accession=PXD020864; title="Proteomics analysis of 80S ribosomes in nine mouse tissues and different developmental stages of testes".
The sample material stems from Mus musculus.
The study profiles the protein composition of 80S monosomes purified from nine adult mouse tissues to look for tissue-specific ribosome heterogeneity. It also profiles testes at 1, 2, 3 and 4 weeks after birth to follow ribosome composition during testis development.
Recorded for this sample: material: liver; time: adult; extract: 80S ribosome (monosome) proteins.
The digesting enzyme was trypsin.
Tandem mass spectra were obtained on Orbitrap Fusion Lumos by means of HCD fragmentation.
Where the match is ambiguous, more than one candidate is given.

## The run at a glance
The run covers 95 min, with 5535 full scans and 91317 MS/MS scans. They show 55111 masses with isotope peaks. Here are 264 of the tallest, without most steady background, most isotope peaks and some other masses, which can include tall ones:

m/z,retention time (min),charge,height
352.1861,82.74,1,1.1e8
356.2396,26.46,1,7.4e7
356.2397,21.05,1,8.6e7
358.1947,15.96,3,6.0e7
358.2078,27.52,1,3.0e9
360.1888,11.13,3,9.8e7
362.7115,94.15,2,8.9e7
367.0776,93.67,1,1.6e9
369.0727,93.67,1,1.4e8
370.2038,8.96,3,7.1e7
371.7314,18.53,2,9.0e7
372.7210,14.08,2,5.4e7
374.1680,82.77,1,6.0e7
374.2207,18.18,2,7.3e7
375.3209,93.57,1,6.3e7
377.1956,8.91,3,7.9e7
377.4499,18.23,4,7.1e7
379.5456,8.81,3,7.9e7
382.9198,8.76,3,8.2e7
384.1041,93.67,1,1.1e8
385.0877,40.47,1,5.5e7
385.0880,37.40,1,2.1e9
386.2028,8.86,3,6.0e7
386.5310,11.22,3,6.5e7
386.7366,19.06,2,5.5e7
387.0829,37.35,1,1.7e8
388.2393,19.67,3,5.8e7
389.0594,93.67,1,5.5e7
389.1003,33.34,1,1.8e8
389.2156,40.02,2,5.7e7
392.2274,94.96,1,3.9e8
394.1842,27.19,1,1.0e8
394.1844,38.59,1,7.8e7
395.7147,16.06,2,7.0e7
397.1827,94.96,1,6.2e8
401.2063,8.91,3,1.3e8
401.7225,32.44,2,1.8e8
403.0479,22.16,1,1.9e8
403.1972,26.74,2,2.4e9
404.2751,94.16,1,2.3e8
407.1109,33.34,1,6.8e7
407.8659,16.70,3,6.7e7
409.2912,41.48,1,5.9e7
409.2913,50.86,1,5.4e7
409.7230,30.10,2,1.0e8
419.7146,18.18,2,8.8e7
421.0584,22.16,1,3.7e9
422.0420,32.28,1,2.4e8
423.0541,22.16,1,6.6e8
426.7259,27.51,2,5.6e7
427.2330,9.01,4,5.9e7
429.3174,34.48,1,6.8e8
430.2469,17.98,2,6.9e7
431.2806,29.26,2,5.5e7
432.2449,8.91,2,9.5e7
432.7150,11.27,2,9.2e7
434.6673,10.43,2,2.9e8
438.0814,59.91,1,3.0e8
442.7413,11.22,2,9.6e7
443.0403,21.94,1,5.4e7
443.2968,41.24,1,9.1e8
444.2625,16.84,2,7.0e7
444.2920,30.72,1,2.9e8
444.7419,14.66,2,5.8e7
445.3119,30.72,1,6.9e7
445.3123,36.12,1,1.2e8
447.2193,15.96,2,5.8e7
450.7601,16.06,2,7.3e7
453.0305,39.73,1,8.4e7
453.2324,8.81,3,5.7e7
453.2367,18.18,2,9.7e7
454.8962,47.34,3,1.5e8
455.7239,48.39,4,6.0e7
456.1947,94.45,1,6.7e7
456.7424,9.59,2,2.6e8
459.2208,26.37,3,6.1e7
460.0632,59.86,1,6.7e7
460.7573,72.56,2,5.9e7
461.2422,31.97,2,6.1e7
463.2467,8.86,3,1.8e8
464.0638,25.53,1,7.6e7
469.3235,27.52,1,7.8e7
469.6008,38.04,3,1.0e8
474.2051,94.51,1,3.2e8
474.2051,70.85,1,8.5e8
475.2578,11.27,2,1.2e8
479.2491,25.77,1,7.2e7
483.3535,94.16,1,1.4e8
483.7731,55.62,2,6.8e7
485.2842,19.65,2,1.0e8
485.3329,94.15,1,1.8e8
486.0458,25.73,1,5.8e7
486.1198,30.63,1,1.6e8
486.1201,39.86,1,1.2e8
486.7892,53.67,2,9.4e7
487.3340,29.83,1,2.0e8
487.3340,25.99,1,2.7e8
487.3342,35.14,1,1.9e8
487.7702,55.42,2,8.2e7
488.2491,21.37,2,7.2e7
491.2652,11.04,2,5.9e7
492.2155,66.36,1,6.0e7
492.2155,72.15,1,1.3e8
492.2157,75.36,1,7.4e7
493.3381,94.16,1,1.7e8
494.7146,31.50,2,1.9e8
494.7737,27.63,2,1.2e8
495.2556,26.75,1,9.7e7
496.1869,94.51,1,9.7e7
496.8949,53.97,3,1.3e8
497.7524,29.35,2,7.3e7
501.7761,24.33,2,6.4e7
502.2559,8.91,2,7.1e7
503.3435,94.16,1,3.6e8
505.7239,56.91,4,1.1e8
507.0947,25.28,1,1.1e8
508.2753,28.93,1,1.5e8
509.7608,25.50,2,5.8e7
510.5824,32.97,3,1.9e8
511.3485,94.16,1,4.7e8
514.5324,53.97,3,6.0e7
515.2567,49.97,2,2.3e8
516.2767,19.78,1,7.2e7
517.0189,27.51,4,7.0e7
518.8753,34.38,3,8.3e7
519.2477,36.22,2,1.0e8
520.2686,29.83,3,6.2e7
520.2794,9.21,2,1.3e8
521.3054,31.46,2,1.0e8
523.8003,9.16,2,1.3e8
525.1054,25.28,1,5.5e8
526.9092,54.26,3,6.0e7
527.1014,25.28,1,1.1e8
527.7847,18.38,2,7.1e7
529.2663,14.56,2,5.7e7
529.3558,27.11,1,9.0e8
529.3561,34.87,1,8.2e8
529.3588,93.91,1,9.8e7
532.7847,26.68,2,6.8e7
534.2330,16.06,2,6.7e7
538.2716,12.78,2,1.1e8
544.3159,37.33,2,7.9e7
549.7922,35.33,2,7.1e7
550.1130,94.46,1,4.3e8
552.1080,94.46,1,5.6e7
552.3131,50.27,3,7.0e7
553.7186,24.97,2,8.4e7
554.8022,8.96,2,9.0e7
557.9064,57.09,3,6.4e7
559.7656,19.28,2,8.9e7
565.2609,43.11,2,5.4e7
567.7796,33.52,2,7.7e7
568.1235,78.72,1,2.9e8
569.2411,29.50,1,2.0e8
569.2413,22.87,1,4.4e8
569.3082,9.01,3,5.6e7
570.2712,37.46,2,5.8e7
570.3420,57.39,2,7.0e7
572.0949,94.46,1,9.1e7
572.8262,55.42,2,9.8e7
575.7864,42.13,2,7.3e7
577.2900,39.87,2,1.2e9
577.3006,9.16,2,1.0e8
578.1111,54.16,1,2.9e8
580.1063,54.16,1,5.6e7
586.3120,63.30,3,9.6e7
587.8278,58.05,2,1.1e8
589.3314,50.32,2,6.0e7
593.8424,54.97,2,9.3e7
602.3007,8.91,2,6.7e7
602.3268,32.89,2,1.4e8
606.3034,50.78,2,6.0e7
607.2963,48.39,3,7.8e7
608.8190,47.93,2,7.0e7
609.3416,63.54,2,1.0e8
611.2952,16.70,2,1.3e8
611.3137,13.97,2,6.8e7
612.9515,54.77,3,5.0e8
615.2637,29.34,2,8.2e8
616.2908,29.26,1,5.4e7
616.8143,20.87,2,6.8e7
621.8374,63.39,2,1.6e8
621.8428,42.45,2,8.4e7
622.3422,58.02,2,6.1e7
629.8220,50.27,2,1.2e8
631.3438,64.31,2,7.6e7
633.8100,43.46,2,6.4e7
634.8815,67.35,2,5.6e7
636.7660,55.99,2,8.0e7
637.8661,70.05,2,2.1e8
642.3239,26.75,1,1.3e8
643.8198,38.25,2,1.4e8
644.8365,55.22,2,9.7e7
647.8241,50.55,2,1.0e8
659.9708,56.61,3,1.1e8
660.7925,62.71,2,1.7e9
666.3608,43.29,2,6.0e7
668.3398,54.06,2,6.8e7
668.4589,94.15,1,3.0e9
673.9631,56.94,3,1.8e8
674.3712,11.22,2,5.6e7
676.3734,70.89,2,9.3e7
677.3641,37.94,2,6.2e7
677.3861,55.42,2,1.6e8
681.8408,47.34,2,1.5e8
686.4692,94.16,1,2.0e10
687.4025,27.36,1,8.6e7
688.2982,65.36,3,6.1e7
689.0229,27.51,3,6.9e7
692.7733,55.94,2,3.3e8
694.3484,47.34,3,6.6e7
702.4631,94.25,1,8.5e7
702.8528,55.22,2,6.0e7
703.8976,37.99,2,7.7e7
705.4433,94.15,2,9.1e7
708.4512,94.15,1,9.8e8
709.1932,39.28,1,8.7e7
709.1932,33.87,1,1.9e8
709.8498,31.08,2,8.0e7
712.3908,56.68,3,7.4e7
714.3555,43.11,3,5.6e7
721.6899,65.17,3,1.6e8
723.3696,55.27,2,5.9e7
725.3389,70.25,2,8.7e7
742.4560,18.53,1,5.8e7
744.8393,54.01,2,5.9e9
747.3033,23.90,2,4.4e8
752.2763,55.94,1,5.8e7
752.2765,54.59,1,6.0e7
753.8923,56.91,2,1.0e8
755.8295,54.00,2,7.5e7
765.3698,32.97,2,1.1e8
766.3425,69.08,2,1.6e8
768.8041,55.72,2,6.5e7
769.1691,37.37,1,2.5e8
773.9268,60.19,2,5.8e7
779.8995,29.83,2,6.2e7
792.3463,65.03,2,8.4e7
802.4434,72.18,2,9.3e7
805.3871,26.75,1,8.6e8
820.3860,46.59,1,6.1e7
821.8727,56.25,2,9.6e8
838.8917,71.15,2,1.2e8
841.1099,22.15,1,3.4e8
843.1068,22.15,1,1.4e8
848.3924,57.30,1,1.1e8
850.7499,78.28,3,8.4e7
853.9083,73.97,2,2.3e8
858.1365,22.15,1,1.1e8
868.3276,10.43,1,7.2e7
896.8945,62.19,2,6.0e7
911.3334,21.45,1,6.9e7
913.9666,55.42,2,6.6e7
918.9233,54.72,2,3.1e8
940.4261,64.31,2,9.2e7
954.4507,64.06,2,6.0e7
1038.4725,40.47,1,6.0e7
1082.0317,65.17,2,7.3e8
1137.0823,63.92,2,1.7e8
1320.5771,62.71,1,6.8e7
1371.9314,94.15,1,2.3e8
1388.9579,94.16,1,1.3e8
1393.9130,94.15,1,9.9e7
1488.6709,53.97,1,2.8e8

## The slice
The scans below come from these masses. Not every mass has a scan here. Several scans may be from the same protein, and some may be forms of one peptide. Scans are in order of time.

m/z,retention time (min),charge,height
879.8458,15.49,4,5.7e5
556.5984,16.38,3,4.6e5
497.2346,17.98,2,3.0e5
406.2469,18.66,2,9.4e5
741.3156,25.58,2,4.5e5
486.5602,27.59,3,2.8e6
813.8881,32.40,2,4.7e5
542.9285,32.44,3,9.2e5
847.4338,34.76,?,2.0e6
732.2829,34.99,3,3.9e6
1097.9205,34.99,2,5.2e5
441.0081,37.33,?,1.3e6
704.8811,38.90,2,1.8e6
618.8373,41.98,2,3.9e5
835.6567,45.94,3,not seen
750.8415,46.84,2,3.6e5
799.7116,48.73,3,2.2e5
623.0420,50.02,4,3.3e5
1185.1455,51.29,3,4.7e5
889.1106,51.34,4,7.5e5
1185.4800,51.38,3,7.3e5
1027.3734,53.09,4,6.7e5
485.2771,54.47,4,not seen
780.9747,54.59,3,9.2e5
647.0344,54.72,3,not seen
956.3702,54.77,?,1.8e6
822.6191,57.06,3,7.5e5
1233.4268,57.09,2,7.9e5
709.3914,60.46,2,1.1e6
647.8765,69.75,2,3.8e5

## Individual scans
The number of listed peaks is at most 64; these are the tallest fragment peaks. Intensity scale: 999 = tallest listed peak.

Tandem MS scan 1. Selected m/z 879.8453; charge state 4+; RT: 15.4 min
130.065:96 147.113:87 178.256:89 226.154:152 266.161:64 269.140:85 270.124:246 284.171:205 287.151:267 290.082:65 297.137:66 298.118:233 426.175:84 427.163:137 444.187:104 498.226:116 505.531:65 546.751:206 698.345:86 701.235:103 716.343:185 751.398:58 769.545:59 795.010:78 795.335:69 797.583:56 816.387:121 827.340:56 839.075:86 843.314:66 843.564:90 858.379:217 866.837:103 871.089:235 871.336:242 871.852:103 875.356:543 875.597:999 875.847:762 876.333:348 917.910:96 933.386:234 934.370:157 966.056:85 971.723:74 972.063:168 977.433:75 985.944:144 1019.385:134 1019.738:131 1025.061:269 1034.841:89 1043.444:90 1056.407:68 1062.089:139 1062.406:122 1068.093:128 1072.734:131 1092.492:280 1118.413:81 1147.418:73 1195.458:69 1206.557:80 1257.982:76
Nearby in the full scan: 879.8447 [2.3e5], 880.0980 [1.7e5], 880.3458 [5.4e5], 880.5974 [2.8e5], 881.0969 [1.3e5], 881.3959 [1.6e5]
Likeliest peptide: QWEC[Carbamidomethyl]DGENDC[Carbamidomethyl]HDHSDEAPKNPHC[Carbamidomethyl]TSPEHK
Estimated confidence: confident
Explained peaks: 875.597 = prec-NH3(4+), 875.847 = prec-NH3(4+) iso1, 875.356 = prec-H2O(4+), 1092.492 = y9, 1025.061 = y26(3+), 287.151 = a2, 933.386 = y24(3+), 298.118 = b2-NH3, 858.379 = y7, 546.751 = y9(2+), 284.171 = y2, 716.343 = y12(2+), 972.063 = y25(3+) iso1, 226.154 = internal-PK, 985.944 = y17(2+), 427.163 = b3-NH3, 1068.093 = y27(3+), 816.387 = y14(2+), 498.226 = y8(2+), 444.187 = b3, 701.235 = b5-H2O, 1043.444 = y18(2+), 1034.841 = b17-NH3(2+), 147.113 = y1, 698.345 = y6, 426.175 = b3-H2O, 795.010 = y20(3+), 977.433 = y8-H2O, 971.723 = y25(3+), 1147.418 = b19-NH3(2+), 297.137 = b2-H2O, 290.082 = internal-EC[Carbamidomethyl], 266.161 = y2-H2O

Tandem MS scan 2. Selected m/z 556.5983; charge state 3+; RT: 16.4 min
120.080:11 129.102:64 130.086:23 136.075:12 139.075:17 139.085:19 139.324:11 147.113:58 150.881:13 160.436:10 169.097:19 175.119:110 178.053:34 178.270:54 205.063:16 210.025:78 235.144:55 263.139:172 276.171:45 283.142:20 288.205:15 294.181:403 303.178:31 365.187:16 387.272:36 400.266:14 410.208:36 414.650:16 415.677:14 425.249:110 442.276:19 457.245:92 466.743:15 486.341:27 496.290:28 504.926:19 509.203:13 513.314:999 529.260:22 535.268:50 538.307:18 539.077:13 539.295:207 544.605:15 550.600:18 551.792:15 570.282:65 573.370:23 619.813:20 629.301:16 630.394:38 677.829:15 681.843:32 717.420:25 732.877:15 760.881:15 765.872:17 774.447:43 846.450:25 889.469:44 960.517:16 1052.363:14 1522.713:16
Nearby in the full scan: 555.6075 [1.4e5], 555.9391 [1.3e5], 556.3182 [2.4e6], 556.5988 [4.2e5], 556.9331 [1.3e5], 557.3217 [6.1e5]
Likeliest peptide: M[Oxidation]GTC[Carbamidomethyl]NKADGSGSVVLR
Estimated confidence: fairly confident
Explained peaks: 175.119 = y1, 535.268 = prec-CH4SO(3+), 889.469 = y9, 774.447 = y8, 630.394 = y6, 387.272 = y3, 681.843 = y13(2+), 486.341 = y4, 717.420 = y7, 573.370 = y5, 550.600 = prec-H2O(3+), 205.063 = b2, 960.517 = y10, 288.205 = y2, 760.881 = y15(2+)

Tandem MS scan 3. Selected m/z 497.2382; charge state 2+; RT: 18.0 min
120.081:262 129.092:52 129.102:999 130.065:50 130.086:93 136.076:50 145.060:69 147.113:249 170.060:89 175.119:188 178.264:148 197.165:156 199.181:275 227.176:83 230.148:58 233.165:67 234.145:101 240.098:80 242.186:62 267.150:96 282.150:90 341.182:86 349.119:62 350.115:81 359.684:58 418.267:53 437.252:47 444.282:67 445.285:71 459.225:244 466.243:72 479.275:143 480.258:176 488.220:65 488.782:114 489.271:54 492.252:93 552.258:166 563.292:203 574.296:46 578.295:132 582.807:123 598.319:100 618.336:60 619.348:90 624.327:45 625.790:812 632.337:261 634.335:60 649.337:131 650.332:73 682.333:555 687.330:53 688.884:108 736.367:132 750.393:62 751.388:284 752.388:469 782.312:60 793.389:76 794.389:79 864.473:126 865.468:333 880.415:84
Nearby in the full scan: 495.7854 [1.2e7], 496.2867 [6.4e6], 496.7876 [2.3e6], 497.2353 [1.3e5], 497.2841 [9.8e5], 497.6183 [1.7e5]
Likeliest peptide: [Acetyl]-ASGSAC[Carbamidomethyl]TAVK
Estimated confidence: fairly confident
Explained peaks: 129.102 = y1-H2O, 147.113 = y1, 578.295 = y5, 736.367 = y7, 649.337 = y6, 130.086 = y1-NH3, 880.415 = y9, 240.098 = b3-H2O, 793.389 = y8, 359.684 = y7-H2O(2+), 418.267 = y4

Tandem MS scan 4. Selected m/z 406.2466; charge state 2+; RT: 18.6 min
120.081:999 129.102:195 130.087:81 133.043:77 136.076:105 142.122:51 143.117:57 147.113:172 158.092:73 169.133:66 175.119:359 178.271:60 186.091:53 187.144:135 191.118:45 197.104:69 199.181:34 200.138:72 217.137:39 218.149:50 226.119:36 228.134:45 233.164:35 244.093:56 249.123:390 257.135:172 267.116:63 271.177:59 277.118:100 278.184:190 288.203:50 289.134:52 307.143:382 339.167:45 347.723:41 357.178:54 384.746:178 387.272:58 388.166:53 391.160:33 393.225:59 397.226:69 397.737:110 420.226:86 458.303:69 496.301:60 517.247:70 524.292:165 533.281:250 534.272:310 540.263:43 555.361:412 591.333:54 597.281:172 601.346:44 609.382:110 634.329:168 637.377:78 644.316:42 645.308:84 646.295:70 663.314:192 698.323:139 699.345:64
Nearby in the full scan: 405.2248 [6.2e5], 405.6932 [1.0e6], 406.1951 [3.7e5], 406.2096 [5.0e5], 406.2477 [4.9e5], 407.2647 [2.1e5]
Likeliest peptide: [Carbamyl]-GRPGIIR
Estimated confidence: leaning
Explained peaks: 555.361 = y5, 175.119 = y1, 278.184 = y5(2+), 257.135 = b2, 524.292 = b5, 397.737 = prec-NH3(2+), 609.382 = a6, 637.377 = b6, 158.092 = y1-NH3, 458.303 = y4, 197.104 = b4-H2O(2+), 496.301 = a5, 271.177 = y2-NH3, 288.203 = y2, 347.723 = y6-NH3(2+)

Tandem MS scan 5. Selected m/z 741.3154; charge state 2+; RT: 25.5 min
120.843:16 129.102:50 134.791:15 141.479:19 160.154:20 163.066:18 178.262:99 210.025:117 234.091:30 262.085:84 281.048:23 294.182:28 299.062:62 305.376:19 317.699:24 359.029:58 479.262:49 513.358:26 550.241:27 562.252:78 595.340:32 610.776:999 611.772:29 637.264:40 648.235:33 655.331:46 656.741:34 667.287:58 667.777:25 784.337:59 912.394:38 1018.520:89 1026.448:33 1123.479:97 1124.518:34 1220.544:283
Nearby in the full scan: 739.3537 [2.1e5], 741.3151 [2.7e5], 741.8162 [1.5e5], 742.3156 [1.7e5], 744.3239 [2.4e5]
Likeliest peptide: TC[Carbamidomethyl]PPNQFSC[Carbamidomethyl]ASGR
Estimated confidence: confident
Explained peaks: 610.776 = y11(2+), 1220.544 = y11, 1123.479 = y10, 262.085 = b2, 562.252 = y10(2+), 784.337 = y7, 637.264 = y6, 912.394 = y8, 1026.448 = y9, 234.091 = a2, 550.241 = y5

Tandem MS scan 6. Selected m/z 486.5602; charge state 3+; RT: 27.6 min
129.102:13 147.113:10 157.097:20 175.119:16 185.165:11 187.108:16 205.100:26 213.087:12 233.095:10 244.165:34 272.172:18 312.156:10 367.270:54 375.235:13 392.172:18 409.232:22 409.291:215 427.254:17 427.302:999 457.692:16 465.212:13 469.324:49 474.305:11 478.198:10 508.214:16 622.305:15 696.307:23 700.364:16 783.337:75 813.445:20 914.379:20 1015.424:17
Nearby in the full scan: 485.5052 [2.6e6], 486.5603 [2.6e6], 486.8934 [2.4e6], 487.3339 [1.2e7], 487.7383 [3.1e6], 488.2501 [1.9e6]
Likeliest peptide: ETVITMSGDDHPR
Estimated confidence: fairly confident
Explained peaks: 783.337 = y7, 696.307 = y6, 409.232 = y3, 914.379 = y8, 392.172 = y7(2+), 272.172 = y2, 1015.424 = y9, 175.119 = y1, 508.214 = y9(2+), 457.692 = y8(2+), 213.087 = b2-H2O, 312.156 = b3-H2O

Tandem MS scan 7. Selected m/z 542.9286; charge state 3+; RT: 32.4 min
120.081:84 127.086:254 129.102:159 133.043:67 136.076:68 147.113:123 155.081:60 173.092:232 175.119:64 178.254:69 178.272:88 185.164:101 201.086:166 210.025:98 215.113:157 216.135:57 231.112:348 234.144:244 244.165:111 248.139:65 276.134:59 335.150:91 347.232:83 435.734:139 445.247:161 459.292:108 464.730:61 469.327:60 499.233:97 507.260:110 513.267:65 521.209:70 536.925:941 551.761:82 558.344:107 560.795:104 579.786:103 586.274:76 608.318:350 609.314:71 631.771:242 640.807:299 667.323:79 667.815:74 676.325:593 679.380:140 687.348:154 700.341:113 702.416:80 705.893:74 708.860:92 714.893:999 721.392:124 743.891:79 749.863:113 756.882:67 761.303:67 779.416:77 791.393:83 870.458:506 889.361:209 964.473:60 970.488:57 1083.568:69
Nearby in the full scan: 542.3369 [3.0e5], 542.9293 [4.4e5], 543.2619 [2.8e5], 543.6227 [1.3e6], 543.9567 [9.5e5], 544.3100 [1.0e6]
Likeliest peptide: QFAC[Carbamidomethyl]RDQITC[Carbamidomethyl]ISK
Estimated confidence: confident
Explained peaks: 536.925 = prec-H2O(3+), 676.325 = y11(2+), 640.807 = y10(2+), 234.144 = y2, 631.771 = b10-H2O(2+), 889.361 = b7-NH3, 129.102 = y1-H2O, 721.392 = y6, 147.113 = y1, 749.863 = y12(2+), 507.260 = y4, 560.795 = y9(2+), 120.081 = imm. F, 347.232 = y3, 551.761 = b9-H2O(2+), 667.323 = y11-H2O(2+), 667.815 = y11-NH3(2+), 133.043 = imm. C(cam), 761.303 = b6-NH3, 248.139 = a2, 964.473 = y8, 276.134 = b2, 216.135 = y2-H2O

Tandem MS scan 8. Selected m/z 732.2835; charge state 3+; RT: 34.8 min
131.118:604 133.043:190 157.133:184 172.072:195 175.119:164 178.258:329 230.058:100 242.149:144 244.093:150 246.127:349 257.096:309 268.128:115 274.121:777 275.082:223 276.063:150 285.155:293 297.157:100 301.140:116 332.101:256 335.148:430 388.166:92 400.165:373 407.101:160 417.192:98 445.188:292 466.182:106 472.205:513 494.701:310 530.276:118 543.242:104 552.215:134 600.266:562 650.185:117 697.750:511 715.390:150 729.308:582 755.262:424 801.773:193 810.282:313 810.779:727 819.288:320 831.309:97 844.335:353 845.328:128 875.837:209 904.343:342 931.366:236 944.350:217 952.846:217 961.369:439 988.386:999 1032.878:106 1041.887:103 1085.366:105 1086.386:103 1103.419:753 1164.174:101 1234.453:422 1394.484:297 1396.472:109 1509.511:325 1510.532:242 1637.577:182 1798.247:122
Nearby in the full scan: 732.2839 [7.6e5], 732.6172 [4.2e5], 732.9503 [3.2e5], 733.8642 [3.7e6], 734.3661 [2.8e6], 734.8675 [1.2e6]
Likeliest peptide: LC[Carbamidomethyl]NGIQDC[Carbamidomethyl]MDGSDEGAHC[Carbamidomethyl]R
Estimated confidence: confident
Explained peaks: 988.386 = y9, 274.121 = b2, 1103.419 = y10, 810.779 = y14-NH3(2+), 729.308 = y6, 600.266 = y5, 472.205 = y3, 697.750 = y12(2+), 961.369 = b8, 335.148 = y2, 755.262 = y13(2+), 1234.453 = y11, 844.335 = y7, 246.127 = a2, 904.343 = y16(2+), 1509.511 = y13, 819.288 = y14(2+), 810.282 = y14-H2O(2+), 494.701 = y9(2+), 1394.484 = y12, 285.155 = internal-NGI, 445.188 = b4, 332.101 = internal-C[Carbamidomethyl]NG, 931.366 = y8, 275.082 = internal-C[Carbamidomethyl]N, 944.350 = b8-NH3, 952.846 = y17-NH3(2+), 875.837 = y15(2+), 172.072 = internal-NG, 133.043 = imm. C(cam), 1637.577 = y14, 175.119 = y1, 244.093 = internal-QD, 276.063 = internal-DC[Carbamidomethyl], 242.149 = internal-IQ, 552.215 = y10(2+), 466.182 = y8(2+), 1032.878 = y18-NH3(2+), 543.242 = y4, 1086.386 = y10-NH3, 417.192 = a4, 388.166 = b3

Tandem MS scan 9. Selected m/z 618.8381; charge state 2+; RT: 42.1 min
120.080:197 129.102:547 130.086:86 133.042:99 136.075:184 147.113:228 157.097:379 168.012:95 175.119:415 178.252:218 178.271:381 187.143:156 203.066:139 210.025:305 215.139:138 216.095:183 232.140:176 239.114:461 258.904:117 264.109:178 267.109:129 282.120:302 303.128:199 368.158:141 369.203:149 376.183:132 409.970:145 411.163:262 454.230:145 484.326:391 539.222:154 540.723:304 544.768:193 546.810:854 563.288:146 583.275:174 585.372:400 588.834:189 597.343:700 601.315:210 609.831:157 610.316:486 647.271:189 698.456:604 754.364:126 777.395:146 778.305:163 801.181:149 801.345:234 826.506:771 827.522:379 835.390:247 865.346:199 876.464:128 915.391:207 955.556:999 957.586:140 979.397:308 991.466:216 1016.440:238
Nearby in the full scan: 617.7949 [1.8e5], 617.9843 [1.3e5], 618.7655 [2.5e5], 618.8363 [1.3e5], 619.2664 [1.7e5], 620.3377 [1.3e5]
Likeliest peptide: [Carbamyl]-THEQLTPLVR
Estimated confidence: fairly confident
Explained peaks: 955.556 = y8, 546.810 = y9(2+), 826.506 = y7, 698.456 = y6, 175.119 = y1, 585.372 = y5, 484.326 = y4, 282.120 = b2, 411.163 = b3, 264.109 = b2-H2O, 609.831 = prec-H2O(2+), 539.222 = b4

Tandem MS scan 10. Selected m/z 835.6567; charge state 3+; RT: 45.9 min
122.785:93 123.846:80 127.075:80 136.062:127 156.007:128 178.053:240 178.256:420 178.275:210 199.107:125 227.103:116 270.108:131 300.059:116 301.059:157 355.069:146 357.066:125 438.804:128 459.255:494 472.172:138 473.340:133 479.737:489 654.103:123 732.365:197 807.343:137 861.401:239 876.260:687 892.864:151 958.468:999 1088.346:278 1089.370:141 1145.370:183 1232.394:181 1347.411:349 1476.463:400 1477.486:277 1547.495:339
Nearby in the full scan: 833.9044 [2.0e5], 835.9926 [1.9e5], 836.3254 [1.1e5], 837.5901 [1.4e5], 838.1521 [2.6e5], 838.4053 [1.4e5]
Likeliest peptide: C[Pyro-carbamidomethyl]DGERDC[Carbamidomethyl]PDGSDEAPEIC[Carbamidomethyl]PQSK
Estimated confidence: doubtful
Explained peaks: 958.468 = y8, 876.260 = b7, 459.255 = y4, 479.737 = y8(2+), 1476.463 = b13, 1347.411 = b12, 1547.495 = b14, 1088.346 = b9, 861.401 = y7, 732.365 = y6, 1145.370 = b10, 1232.394 = b11, 270.108 = internal-PDG, 199.107 = internal-PE-CO, 227.103 = internal-PE

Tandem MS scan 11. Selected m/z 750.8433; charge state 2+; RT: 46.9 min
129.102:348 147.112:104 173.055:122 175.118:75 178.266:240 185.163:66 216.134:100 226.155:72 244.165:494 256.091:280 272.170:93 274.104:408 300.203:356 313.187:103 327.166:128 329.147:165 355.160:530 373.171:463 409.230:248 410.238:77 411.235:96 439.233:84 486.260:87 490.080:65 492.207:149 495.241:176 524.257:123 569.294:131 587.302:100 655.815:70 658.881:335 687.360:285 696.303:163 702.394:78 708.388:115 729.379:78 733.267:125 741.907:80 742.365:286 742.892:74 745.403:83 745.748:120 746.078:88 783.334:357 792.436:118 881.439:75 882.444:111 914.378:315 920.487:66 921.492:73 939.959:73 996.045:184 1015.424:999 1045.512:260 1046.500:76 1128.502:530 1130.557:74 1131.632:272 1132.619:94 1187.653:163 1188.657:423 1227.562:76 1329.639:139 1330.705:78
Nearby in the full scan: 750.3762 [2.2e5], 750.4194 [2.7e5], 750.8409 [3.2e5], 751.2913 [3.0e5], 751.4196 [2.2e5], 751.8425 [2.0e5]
Relative to scan 6, the neutral mass is about 43.01 Da heavier. Recurring here: that scan's y1, y2, y3, y6, y7, y8 and y9.
Likeliest peptide: [Carbamyl]-ETVITMSGDDHPR
Estimated confidence: fairly confident
Explained peaks: 1015.424 = y9, 1128.502 = y10, 355.160 = b3-H2O, 373.171 = b3, 274.104 = b2, 783.334 = y7, 914.378 = y8, 256.091 = b2-H2O, 409.230 = y3, 696.303 = y6, 569.294 = b5-H2O, 524.257 = y4, 173.055 = b1, 587.302 = b5, 272.170 = y2, 486.260 = b4, 1227.562 = y11, 175.118 = y1, 655.815 = y12-H2O(2+)

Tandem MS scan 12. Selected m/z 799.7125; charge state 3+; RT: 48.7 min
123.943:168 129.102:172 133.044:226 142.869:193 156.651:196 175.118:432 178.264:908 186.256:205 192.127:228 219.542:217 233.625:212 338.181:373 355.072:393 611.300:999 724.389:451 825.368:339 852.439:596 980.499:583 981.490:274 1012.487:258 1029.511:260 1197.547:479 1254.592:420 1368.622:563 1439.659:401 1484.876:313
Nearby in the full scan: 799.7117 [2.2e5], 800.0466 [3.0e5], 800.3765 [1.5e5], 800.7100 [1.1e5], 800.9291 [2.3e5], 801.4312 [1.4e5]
Likeliest peptide: QKGTNVC[Carbamidomethyl]AVANGGC[Carbamidomethyl]QQLC[Carbamidomethyl]LYR
Estimated confidence: confident
Explained peaks: 611.300 = y4, 852.439 = y6, 980.499 = y7, 1368.622 = y11, 1197.547 = y9, 724.389 = y5, 175.118 = y1, 1254.592 = y10, 1439.659 = y12, 338.181 = y2, 1029.511 = b10, 1012.487 = b10-NH3, 133.044 = imm. C(cam)

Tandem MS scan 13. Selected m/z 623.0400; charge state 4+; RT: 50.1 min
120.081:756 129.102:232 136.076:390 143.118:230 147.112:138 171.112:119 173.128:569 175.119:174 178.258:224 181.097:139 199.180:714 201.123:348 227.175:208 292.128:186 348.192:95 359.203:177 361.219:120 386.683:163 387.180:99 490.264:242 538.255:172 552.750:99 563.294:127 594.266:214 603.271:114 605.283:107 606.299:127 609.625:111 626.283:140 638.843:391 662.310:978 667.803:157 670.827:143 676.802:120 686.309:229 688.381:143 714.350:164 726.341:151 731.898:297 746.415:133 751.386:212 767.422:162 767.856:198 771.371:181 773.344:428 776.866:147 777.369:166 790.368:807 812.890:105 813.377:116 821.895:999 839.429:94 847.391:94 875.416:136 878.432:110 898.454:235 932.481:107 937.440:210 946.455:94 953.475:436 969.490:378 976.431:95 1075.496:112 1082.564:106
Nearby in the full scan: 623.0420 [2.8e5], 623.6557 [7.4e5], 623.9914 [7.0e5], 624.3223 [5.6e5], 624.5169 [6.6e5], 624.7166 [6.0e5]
Likeliest peptide: SLFPGHPHSAYEQTFQGDESVR
Estimated confidence: fairly confident
Explained peaks: 662.310 = y6, 790.368 = y7, 120.081 = imm. F, 173.128 = a2, 773.344 = y7-NH3, 136.076 = imm. Y, 201.123 = b2, 490.264 = y4, 937.440 = y8, 767.856 = b14-H2O(2+), 175.119 = y1, 777.369 = b14(2+) iso1, 386.683 = y7-H2O(2+), 726.341 = b13(2+), 776.866 = b14(2+), 361.219 = y3, 605.283 = y5, 387.180 = y7-NH3(2+), 348.192 = b3

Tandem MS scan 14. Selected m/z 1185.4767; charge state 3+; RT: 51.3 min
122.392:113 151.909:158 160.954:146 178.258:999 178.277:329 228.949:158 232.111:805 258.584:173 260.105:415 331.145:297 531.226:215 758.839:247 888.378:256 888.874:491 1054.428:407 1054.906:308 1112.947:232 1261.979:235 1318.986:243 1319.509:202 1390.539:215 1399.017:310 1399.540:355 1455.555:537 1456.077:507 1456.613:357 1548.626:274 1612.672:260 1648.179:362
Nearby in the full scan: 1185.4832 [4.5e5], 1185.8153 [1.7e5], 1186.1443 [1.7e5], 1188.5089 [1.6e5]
Likeliest peptide: C[Carbamidomethyl]VAEALLC[Carbamidomethyl]N[Deamidated]GQDDC[Carbamidomethyl]GDGSDERGC[Carbamidomethyl]HVNEC[Carbamidomethyl]LSR
Estimated confidence: fairly confident
Explained peaks: 232.111 = a2, 1456.077 = y25(2+), 888.874 = y15(2+) iso1, 260.105 = b2, 1054.428 = y18(2+), 1648.179 = y29(2+), 1399.540 = y24(2+), 331.145 = b3, 1612.672 = y28(2+), 888.378 = y15(2+), 758.839 = y12(2+), 1261.979 = y22(2+), 531.226 = b5, 1390.539 = y24-H2O(2+), 1319.509 = y23(2+)

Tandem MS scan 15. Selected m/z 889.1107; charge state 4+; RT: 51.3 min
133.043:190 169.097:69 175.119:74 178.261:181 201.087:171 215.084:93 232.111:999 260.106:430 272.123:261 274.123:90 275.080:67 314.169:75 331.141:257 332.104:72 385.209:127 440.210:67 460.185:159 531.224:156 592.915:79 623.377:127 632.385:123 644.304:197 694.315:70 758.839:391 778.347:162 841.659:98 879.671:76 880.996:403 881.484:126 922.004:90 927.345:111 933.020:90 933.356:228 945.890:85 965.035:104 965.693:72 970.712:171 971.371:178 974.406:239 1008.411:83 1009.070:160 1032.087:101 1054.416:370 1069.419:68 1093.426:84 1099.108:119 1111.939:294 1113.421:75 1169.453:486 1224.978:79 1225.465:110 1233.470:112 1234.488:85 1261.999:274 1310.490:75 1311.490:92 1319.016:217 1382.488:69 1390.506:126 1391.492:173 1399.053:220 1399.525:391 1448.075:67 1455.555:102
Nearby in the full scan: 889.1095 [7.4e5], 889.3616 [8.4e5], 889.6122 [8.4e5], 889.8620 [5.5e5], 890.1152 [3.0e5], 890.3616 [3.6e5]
Against scan 14, this peptide measures about 0.99 Da lighter. Recurring here: scan 14's b2, b3, b5, y12(2+), y18(2+) and y22(2+). Moved by the same mass, divided by the ion's charge: that scan's y23(2+) to 1319.016, y25(2+) to 1455.555.
Likeliest peptide: C[Carbamidomethyl]VAEALLC[Carbamidomethyl]NGQDDC[Carbamidomethyl]GDGSDERGC[Carbamidomethyl]HVNEC[Carbamidomethyl]LSR
Estimated confidence: confident
Explained peaks: 232.111 = a2, 1169.453 = y20(2+), 260.106 = b2, 758.839 = y12(2+), 1054.416 = y18(2+), 1111.939 = y19(2+), 1261.999 = y22(2+), 272.123 = internal-AEA, 331.141 = b3, 974.406 = y17(2+), 933.356 = y24(3+) iso1, 1319.016 = y23(2+), 644.304 = b6, 133.043 = a1, 201.087 = internal-AE, 970.712 = y25(3+), 778.347 = y6, 460.185 = b4, 531.224 = b5, 385.209 = internal-AEAL, 1390.506 = y24-NH3(2+), 1233.470 = y21(2+), 1455.555 = y25(2+), 1032.087 = y27(3+), 841.659 = y22(3+), 933.020 = y24(3+), 274.123 = internal-LC[Carbamidomethyl], 945.890 = y16(2+), 1008.411 = y26(3+), 1224.978 = y21-NH3(2+), 879.671 = y23(3+), 1310.490 = y23-NH3(2+), 314.169 = internal-EAL, 175.119 = y1, 332.104 = internal-C[Carbamidomethyl]NG, 694.315 = y11(2+), 275.080 = internal-C[Carbamidomethyl]N

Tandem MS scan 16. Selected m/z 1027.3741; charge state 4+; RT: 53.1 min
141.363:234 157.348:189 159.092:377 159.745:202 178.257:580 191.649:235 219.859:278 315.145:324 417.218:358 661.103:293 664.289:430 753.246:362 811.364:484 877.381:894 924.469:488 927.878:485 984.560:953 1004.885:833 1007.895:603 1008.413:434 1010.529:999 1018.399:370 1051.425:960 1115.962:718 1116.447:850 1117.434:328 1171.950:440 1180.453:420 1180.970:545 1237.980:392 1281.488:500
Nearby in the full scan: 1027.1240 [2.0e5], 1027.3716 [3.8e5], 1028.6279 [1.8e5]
Likeliest peptide: WQC[Carbamidomethyl]DYDNDC[Carbamidomethyl]GDNSDEESC[Carbamidomethyl]TPRPC[Carbamidomethyl]SESEFSC[Carbamidomethyl]ANGR at M+2
Estimated confidence: fairly confident
Explained peaks: 1051.425 = y18(2+), 877.381 = y15(2+), 1115.962 = y19(2+), 1007.895 = y17(2+), 1281.488 = y22(2+), 927.878 = y16(2+), 811.364 = y7, 1171.950 = y20-NH3(2+), 664.289 = y6, 1180.453 = y20(2+), 1237.980 = y21(2+), 159.092 = imm. W, 417.218 = y4, 315.145 = b2

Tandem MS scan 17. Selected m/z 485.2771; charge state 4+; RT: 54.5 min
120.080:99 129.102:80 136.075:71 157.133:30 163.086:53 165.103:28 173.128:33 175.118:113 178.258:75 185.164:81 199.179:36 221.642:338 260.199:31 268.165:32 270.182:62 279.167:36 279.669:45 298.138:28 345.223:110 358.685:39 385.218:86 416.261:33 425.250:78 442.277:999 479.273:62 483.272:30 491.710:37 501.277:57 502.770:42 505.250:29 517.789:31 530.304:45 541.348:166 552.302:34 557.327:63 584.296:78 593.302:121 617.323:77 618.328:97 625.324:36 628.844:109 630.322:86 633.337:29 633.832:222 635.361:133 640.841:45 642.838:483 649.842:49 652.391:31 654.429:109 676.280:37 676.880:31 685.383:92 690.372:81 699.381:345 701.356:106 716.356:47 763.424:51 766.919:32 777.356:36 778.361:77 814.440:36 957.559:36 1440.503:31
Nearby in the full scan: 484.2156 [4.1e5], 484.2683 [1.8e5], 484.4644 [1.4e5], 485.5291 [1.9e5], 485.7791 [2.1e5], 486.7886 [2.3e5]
Likeliest peptide: RIDLHKGDYSVLVPGLR
Estimated confidence: confident
Explained peaks: 442.277 = y4, 642.838 = b11(2+), 699.381 = b12(2+), 221.642 = y4(2+), 633.832 = b11-H2O(2+), 541.348 = y5, 635.361 = b5, 593.302 = b10(2+), 175.118 = y1, 345.223 = y3, 654.429 = y6, 385.218 = b3, 690.372 = b12-H2O(2+), 425.250 = y4-NH3, 584.296 = b10-H2O(2+), 136.075 = imm. Y, 268.165 = internal-PGL

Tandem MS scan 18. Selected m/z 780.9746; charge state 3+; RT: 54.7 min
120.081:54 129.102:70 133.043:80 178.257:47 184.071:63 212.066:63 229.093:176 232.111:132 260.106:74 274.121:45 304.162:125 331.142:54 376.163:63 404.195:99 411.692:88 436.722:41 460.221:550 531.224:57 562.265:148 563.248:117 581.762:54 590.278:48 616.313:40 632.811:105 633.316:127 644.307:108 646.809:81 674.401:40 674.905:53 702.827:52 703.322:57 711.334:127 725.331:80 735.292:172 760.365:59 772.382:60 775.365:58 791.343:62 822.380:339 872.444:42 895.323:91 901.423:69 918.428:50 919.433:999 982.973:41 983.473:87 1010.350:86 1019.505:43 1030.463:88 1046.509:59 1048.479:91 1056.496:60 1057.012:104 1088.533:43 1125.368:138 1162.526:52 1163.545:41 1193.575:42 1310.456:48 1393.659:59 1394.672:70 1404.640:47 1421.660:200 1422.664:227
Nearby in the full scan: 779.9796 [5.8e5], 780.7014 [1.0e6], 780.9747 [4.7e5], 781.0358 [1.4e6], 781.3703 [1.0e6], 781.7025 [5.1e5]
Compared with scan 15, this peptide measures about 1212.51 Da lighter. Recurring here: that scan's b2, b3, b5 and b6.
Likeliest peptide: C[Carbamidomethyl]VAEALLC[Carbamidomethyl]NGQDDC[Carbamidomethyl]GDGSDER
Estimated confidence: confident
Explained peaks: 735.292 = y7, 1125.368 = y10, 232.111 = a2, 304.162 = y2, 563.248 = y5, 644.307 = b6, 895.323 = y8, 1010.350 = y9, 133.043 = a1, 260.106 = b2, 531.224 = b5, 331.142 = b3, 1310.456 = y12, 616.313 = a6

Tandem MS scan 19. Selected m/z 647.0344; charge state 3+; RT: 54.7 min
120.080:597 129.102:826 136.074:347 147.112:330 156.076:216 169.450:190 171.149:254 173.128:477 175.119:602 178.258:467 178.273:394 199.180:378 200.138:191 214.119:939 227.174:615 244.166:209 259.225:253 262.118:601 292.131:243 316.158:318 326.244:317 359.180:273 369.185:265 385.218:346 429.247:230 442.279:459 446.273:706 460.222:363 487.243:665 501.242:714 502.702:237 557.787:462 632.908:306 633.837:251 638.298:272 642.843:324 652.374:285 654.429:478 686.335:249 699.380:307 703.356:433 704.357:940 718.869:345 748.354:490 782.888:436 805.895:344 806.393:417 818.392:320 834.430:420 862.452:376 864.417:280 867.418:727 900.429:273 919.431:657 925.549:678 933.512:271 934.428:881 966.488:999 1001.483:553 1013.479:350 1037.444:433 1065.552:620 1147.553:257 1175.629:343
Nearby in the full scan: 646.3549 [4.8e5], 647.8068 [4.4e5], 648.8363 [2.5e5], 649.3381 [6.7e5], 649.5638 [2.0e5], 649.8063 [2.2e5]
Likeliest peptide: RIDLHKGDYSVLVPGLR at M+1
Estimated confidence: fairly confident
Explained peaks: 175.119 = y1, 654.429 = y6, 442.279 = y4, 136.074 = imm. Y, 385.218 = b3, 1175.629 = y11, 642.843 = b11(2+), 699.380 = b12(2+), 652.374 = y12(2+), 633.837 = b11-H2O(2+)

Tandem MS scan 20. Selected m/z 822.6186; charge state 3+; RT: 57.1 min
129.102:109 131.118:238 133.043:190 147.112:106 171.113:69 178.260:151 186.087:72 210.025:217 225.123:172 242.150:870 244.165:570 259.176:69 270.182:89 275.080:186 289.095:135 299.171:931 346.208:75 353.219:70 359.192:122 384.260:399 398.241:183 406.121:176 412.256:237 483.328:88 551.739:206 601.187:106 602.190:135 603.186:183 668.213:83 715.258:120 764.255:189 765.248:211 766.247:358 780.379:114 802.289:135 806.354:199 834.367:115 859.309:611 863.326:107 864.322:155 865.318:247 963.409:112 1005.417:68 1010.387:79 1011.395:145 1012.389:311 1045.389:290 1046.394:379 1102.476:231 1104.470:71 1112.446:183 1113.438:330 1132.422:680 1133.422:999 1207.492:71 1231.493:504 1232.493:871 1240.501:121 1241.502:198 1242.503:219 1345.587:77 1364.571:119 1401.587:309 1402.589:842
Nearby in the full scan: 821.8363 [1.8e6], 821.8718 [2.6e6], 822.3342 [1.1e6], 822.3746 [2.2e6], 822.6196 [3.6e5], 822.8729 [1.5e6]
Likeliest peptide: C[Carbamidomethyl]NMFDDC[Carbamidomethyl]GDGSDEEDC[Carbamidomethyl]SIDPK
Estimated confidence: fairly confident
Explained peaks: 244.165 = y2, 133.043 = a1, 275.080 = b2, 406.121 = b3, 359.192 = y3, 834.367 = y7, 963.409 = y8, 129.102 = y1-H2O, 147.112 = y1, 668.213 = b5

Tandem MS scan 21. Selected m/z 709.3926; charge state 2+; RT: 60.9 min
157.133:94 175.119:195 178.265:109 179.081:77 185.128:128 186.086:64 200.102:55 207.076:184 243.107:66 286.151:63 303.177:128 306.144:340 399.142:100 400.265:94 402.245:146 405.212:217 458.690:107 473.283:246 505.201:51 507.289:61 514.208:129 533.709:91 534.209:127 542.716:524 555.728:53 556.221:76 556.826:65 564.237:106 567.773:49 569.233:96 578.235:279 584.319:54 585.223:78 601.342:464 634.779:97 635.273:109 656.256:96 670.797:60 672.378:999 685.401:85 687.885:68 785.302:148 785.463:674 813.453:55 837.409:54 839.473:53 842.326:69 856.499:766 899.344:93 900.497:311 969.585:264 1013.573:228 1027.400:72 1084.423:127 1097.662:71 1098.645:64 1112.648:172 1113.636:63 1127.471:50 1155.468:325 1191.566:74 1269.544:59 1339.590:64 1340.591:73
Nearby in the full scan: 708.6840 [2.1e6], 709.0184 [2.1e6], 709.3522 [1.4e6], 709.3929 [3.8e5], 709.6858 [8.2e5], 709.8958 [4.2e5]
Likeliest peptide: [Carbamyl]-YVVISQGLDKPR
Estimated confidence: fairly confident
Explained peaks: 306.144 = b2, 900.497 = y8, 1013.573 = y9, 405.212 = b3, 175.119 = y1, 207.076 = b1, 1112.648 = y10, 400.265 = y3, 685.401 = y6, 179.081 = a1, 556.826 = y10(2+), 507.289 = y9(2+), 813.453 = y7

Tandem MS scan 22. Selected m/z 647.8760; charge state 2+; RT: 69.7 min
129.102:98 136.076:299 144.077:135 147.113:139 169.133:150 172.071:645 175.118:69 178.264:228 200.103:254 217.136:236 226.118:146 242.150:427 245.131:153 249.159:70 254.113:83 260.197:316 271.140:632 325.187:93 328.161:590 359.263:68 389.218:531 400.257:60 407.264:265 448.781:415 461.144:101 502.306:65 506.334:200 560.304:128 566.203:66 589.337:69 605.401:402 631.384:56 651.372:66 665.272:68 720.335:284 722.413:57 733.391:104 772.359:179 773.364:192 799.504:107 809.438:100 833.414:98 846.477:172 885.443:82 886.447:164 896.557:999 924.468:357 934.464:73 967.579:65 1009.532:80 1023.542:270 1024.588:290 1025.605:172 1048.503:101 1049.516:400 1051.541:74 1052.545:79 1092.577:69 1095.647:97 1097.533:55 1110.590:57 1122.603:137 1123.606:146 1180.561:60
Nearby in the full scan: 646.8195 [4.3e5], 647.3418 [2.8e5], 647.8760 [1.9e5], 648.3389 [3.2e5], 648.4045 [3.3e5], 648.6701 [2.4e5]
Likeliest peptide: [Carbamyl]-GVAGAPPTVTLLR
Estimated confidence: fairly confident
Explained peaks: 896.557 = y8, 271.140 = b3, 328.161 = b4, 448.781 = y8(2+), 200.103 = b2, 226.118 = internal-GAP, 799.504 = y7, 1095.647 = y11, 175.118 = y1, 400.257 = y7(2+)

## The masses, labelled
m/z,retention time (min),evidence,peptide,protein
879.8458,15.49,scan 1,QWEC[Carbamidomethyl]DGENDC[Carbamidomethyl]HDHSDEAPKNPHC[Carbamidomethyl]TSPEHK,Lrp1
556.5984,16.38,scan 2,M[Oxidation]GTC[Carbamidomethyl]NKADGSGSVVLR,Lrp1
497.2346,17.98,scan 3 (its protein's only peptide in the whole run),[Acetyl]-ASGSAC[Carbamidomethyl]TAVK,Mtap (rests on one peptide)
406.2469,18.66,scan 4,[Carbamyl]-GRPGIIR (uncertain),"Lrp1, if the peptide is right"
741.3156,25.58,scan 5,TC[Carbamidomethyl]PPNQFSC[Carbamidomethyl]ASGR,Lrp1
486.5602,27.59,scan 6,ETVITMSGDDHPR,Lrp1
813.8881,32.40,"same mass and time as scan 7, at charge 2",QFAC[Carbamidomethyl]RDQITC[Carbamidomethyl]ISK,Lrp1
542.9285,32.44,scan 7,QFAC[Carbamidomethyl]RDQITC[Carbamidomethyl]ISK,Lrp1
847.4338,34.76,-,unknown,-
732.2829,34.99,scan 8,LC[Carbamidomethyl]NGIQDC[Carbamidomethyl]MDGSDEGAHC[Carbamidomethyl]R,Lrp1
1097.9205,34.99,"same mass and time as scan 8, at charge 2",LC[Carbamidomethyl]NGIQDC[Carbamidomethyl]MDGSDEGAHC[Carbamidomethyl]R,Lrp1
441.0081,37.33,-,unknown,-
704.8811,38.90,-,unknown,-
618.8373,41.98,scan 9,[Carbamyl]-THEQLTPLVR,Apoa2
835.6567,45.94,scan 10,C[Pyro-carbamidomethyl]DGERDC[Carbamidomethyl]PDGSDEAPEIC[Carbamidomethyl]PQSK (only a guess),"Lrp1, if the peptide is right"
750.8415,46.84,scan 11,[Carbamyl]-ETVITMSGDDHPR,Lrp1
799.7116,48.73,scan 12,QKGTNVC[Carbamidomethyl]AVANGGC[Carbamidomethyl]QQLC[Carbamidomethyl]LYR,Lrp1
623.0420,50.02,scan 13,SLFPGHPHSAYEQTFQGDESVR,Lrp1
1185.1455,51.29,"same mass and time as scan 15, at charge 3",C[Carbamidomethyl]VAEALLC[Carbamidomethyl]NGQDDC[Carbamidomethyl]GDGSDERGC[Carbamidomethyl]HVNEC[Carbamidomethyl]LSR,Lrp1
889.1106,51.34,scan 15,C[Carbamidomethyl]VAEALLC[Carbamidomethyl]NGQDDC[Carbamidomethyl]GDGSDERGC[Carbamidomethyl]HVNEC[Carbamidomethyl]LSR,Lrp1
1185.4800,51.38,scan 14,C[Carbamidomethyl]VAEALLC[Carbamidomethyl]N[Deamidated]GQDDC[Carbamidomethyl]GDGSDERGC[Carbamidomethyl]HVNEC[Carbamidomethyl]LSR,Lrp1
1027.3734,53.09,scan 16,WQC[Carbamidomethyl]DYDNDC[Carbamidomethyl]GDNSDEESC[Carbamidomethyl]TPRPC[Carbamidomethyl]SESEFSC[Carbamidomethyl]ANGR at M+2,Lrp1
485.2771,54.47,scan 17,RIDLHKGDYSVLVPGLR,Lrp1
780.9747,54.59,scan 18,C[Carbamidomethyl]VAEALLC[Carbamidomethyl]NGQDDC[Carbamidomethyl]GDGSDER,Lrp1
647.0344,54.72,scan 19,RIDLHKGDYSVLVPGLR at M+1,Lrp1
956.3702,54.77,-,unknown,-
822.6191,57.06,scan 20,C[Carbamidomethyl]NMFDDC[Carbamidomethyl]GDGSDEEDC[Carbamidomethyl]SIDPK,Lrp1
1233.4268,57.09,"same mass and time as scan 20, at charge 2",C[Carbamidomethyl]NMFDDC[Carbamidomethyl]GDGSDEEDC[Carbamidomethyl]SIDPK,Lrp1
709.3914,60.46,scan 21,[Carbamyl]-YVVISQGLDKPR,Lrp1
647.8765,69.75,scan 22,[Carbamyl]-GVAGAPPTVTLLR,Lrp1

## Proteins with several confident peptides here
- Scans 1, 2, 5, 6, 7, 8, 11, 12, 13, 14, 15, 16, 17, 18, 19, 20, 21 and 22: 15 peptides of Prolow-density lipoprotein receptor-related protein 1 (Lrp1, Q91ZX7). These scans cover residues 32-44, 92-110, 772-784, 936-948, 1282-1298, 1810-1825, 2001-2012, 2154-2174, 2324-2336, 2876-2904, 2918-2948, 3554-3587, 3762-3782 and 3881-3902 of its 4545 residues. Scans 4 and 10 may belong here too.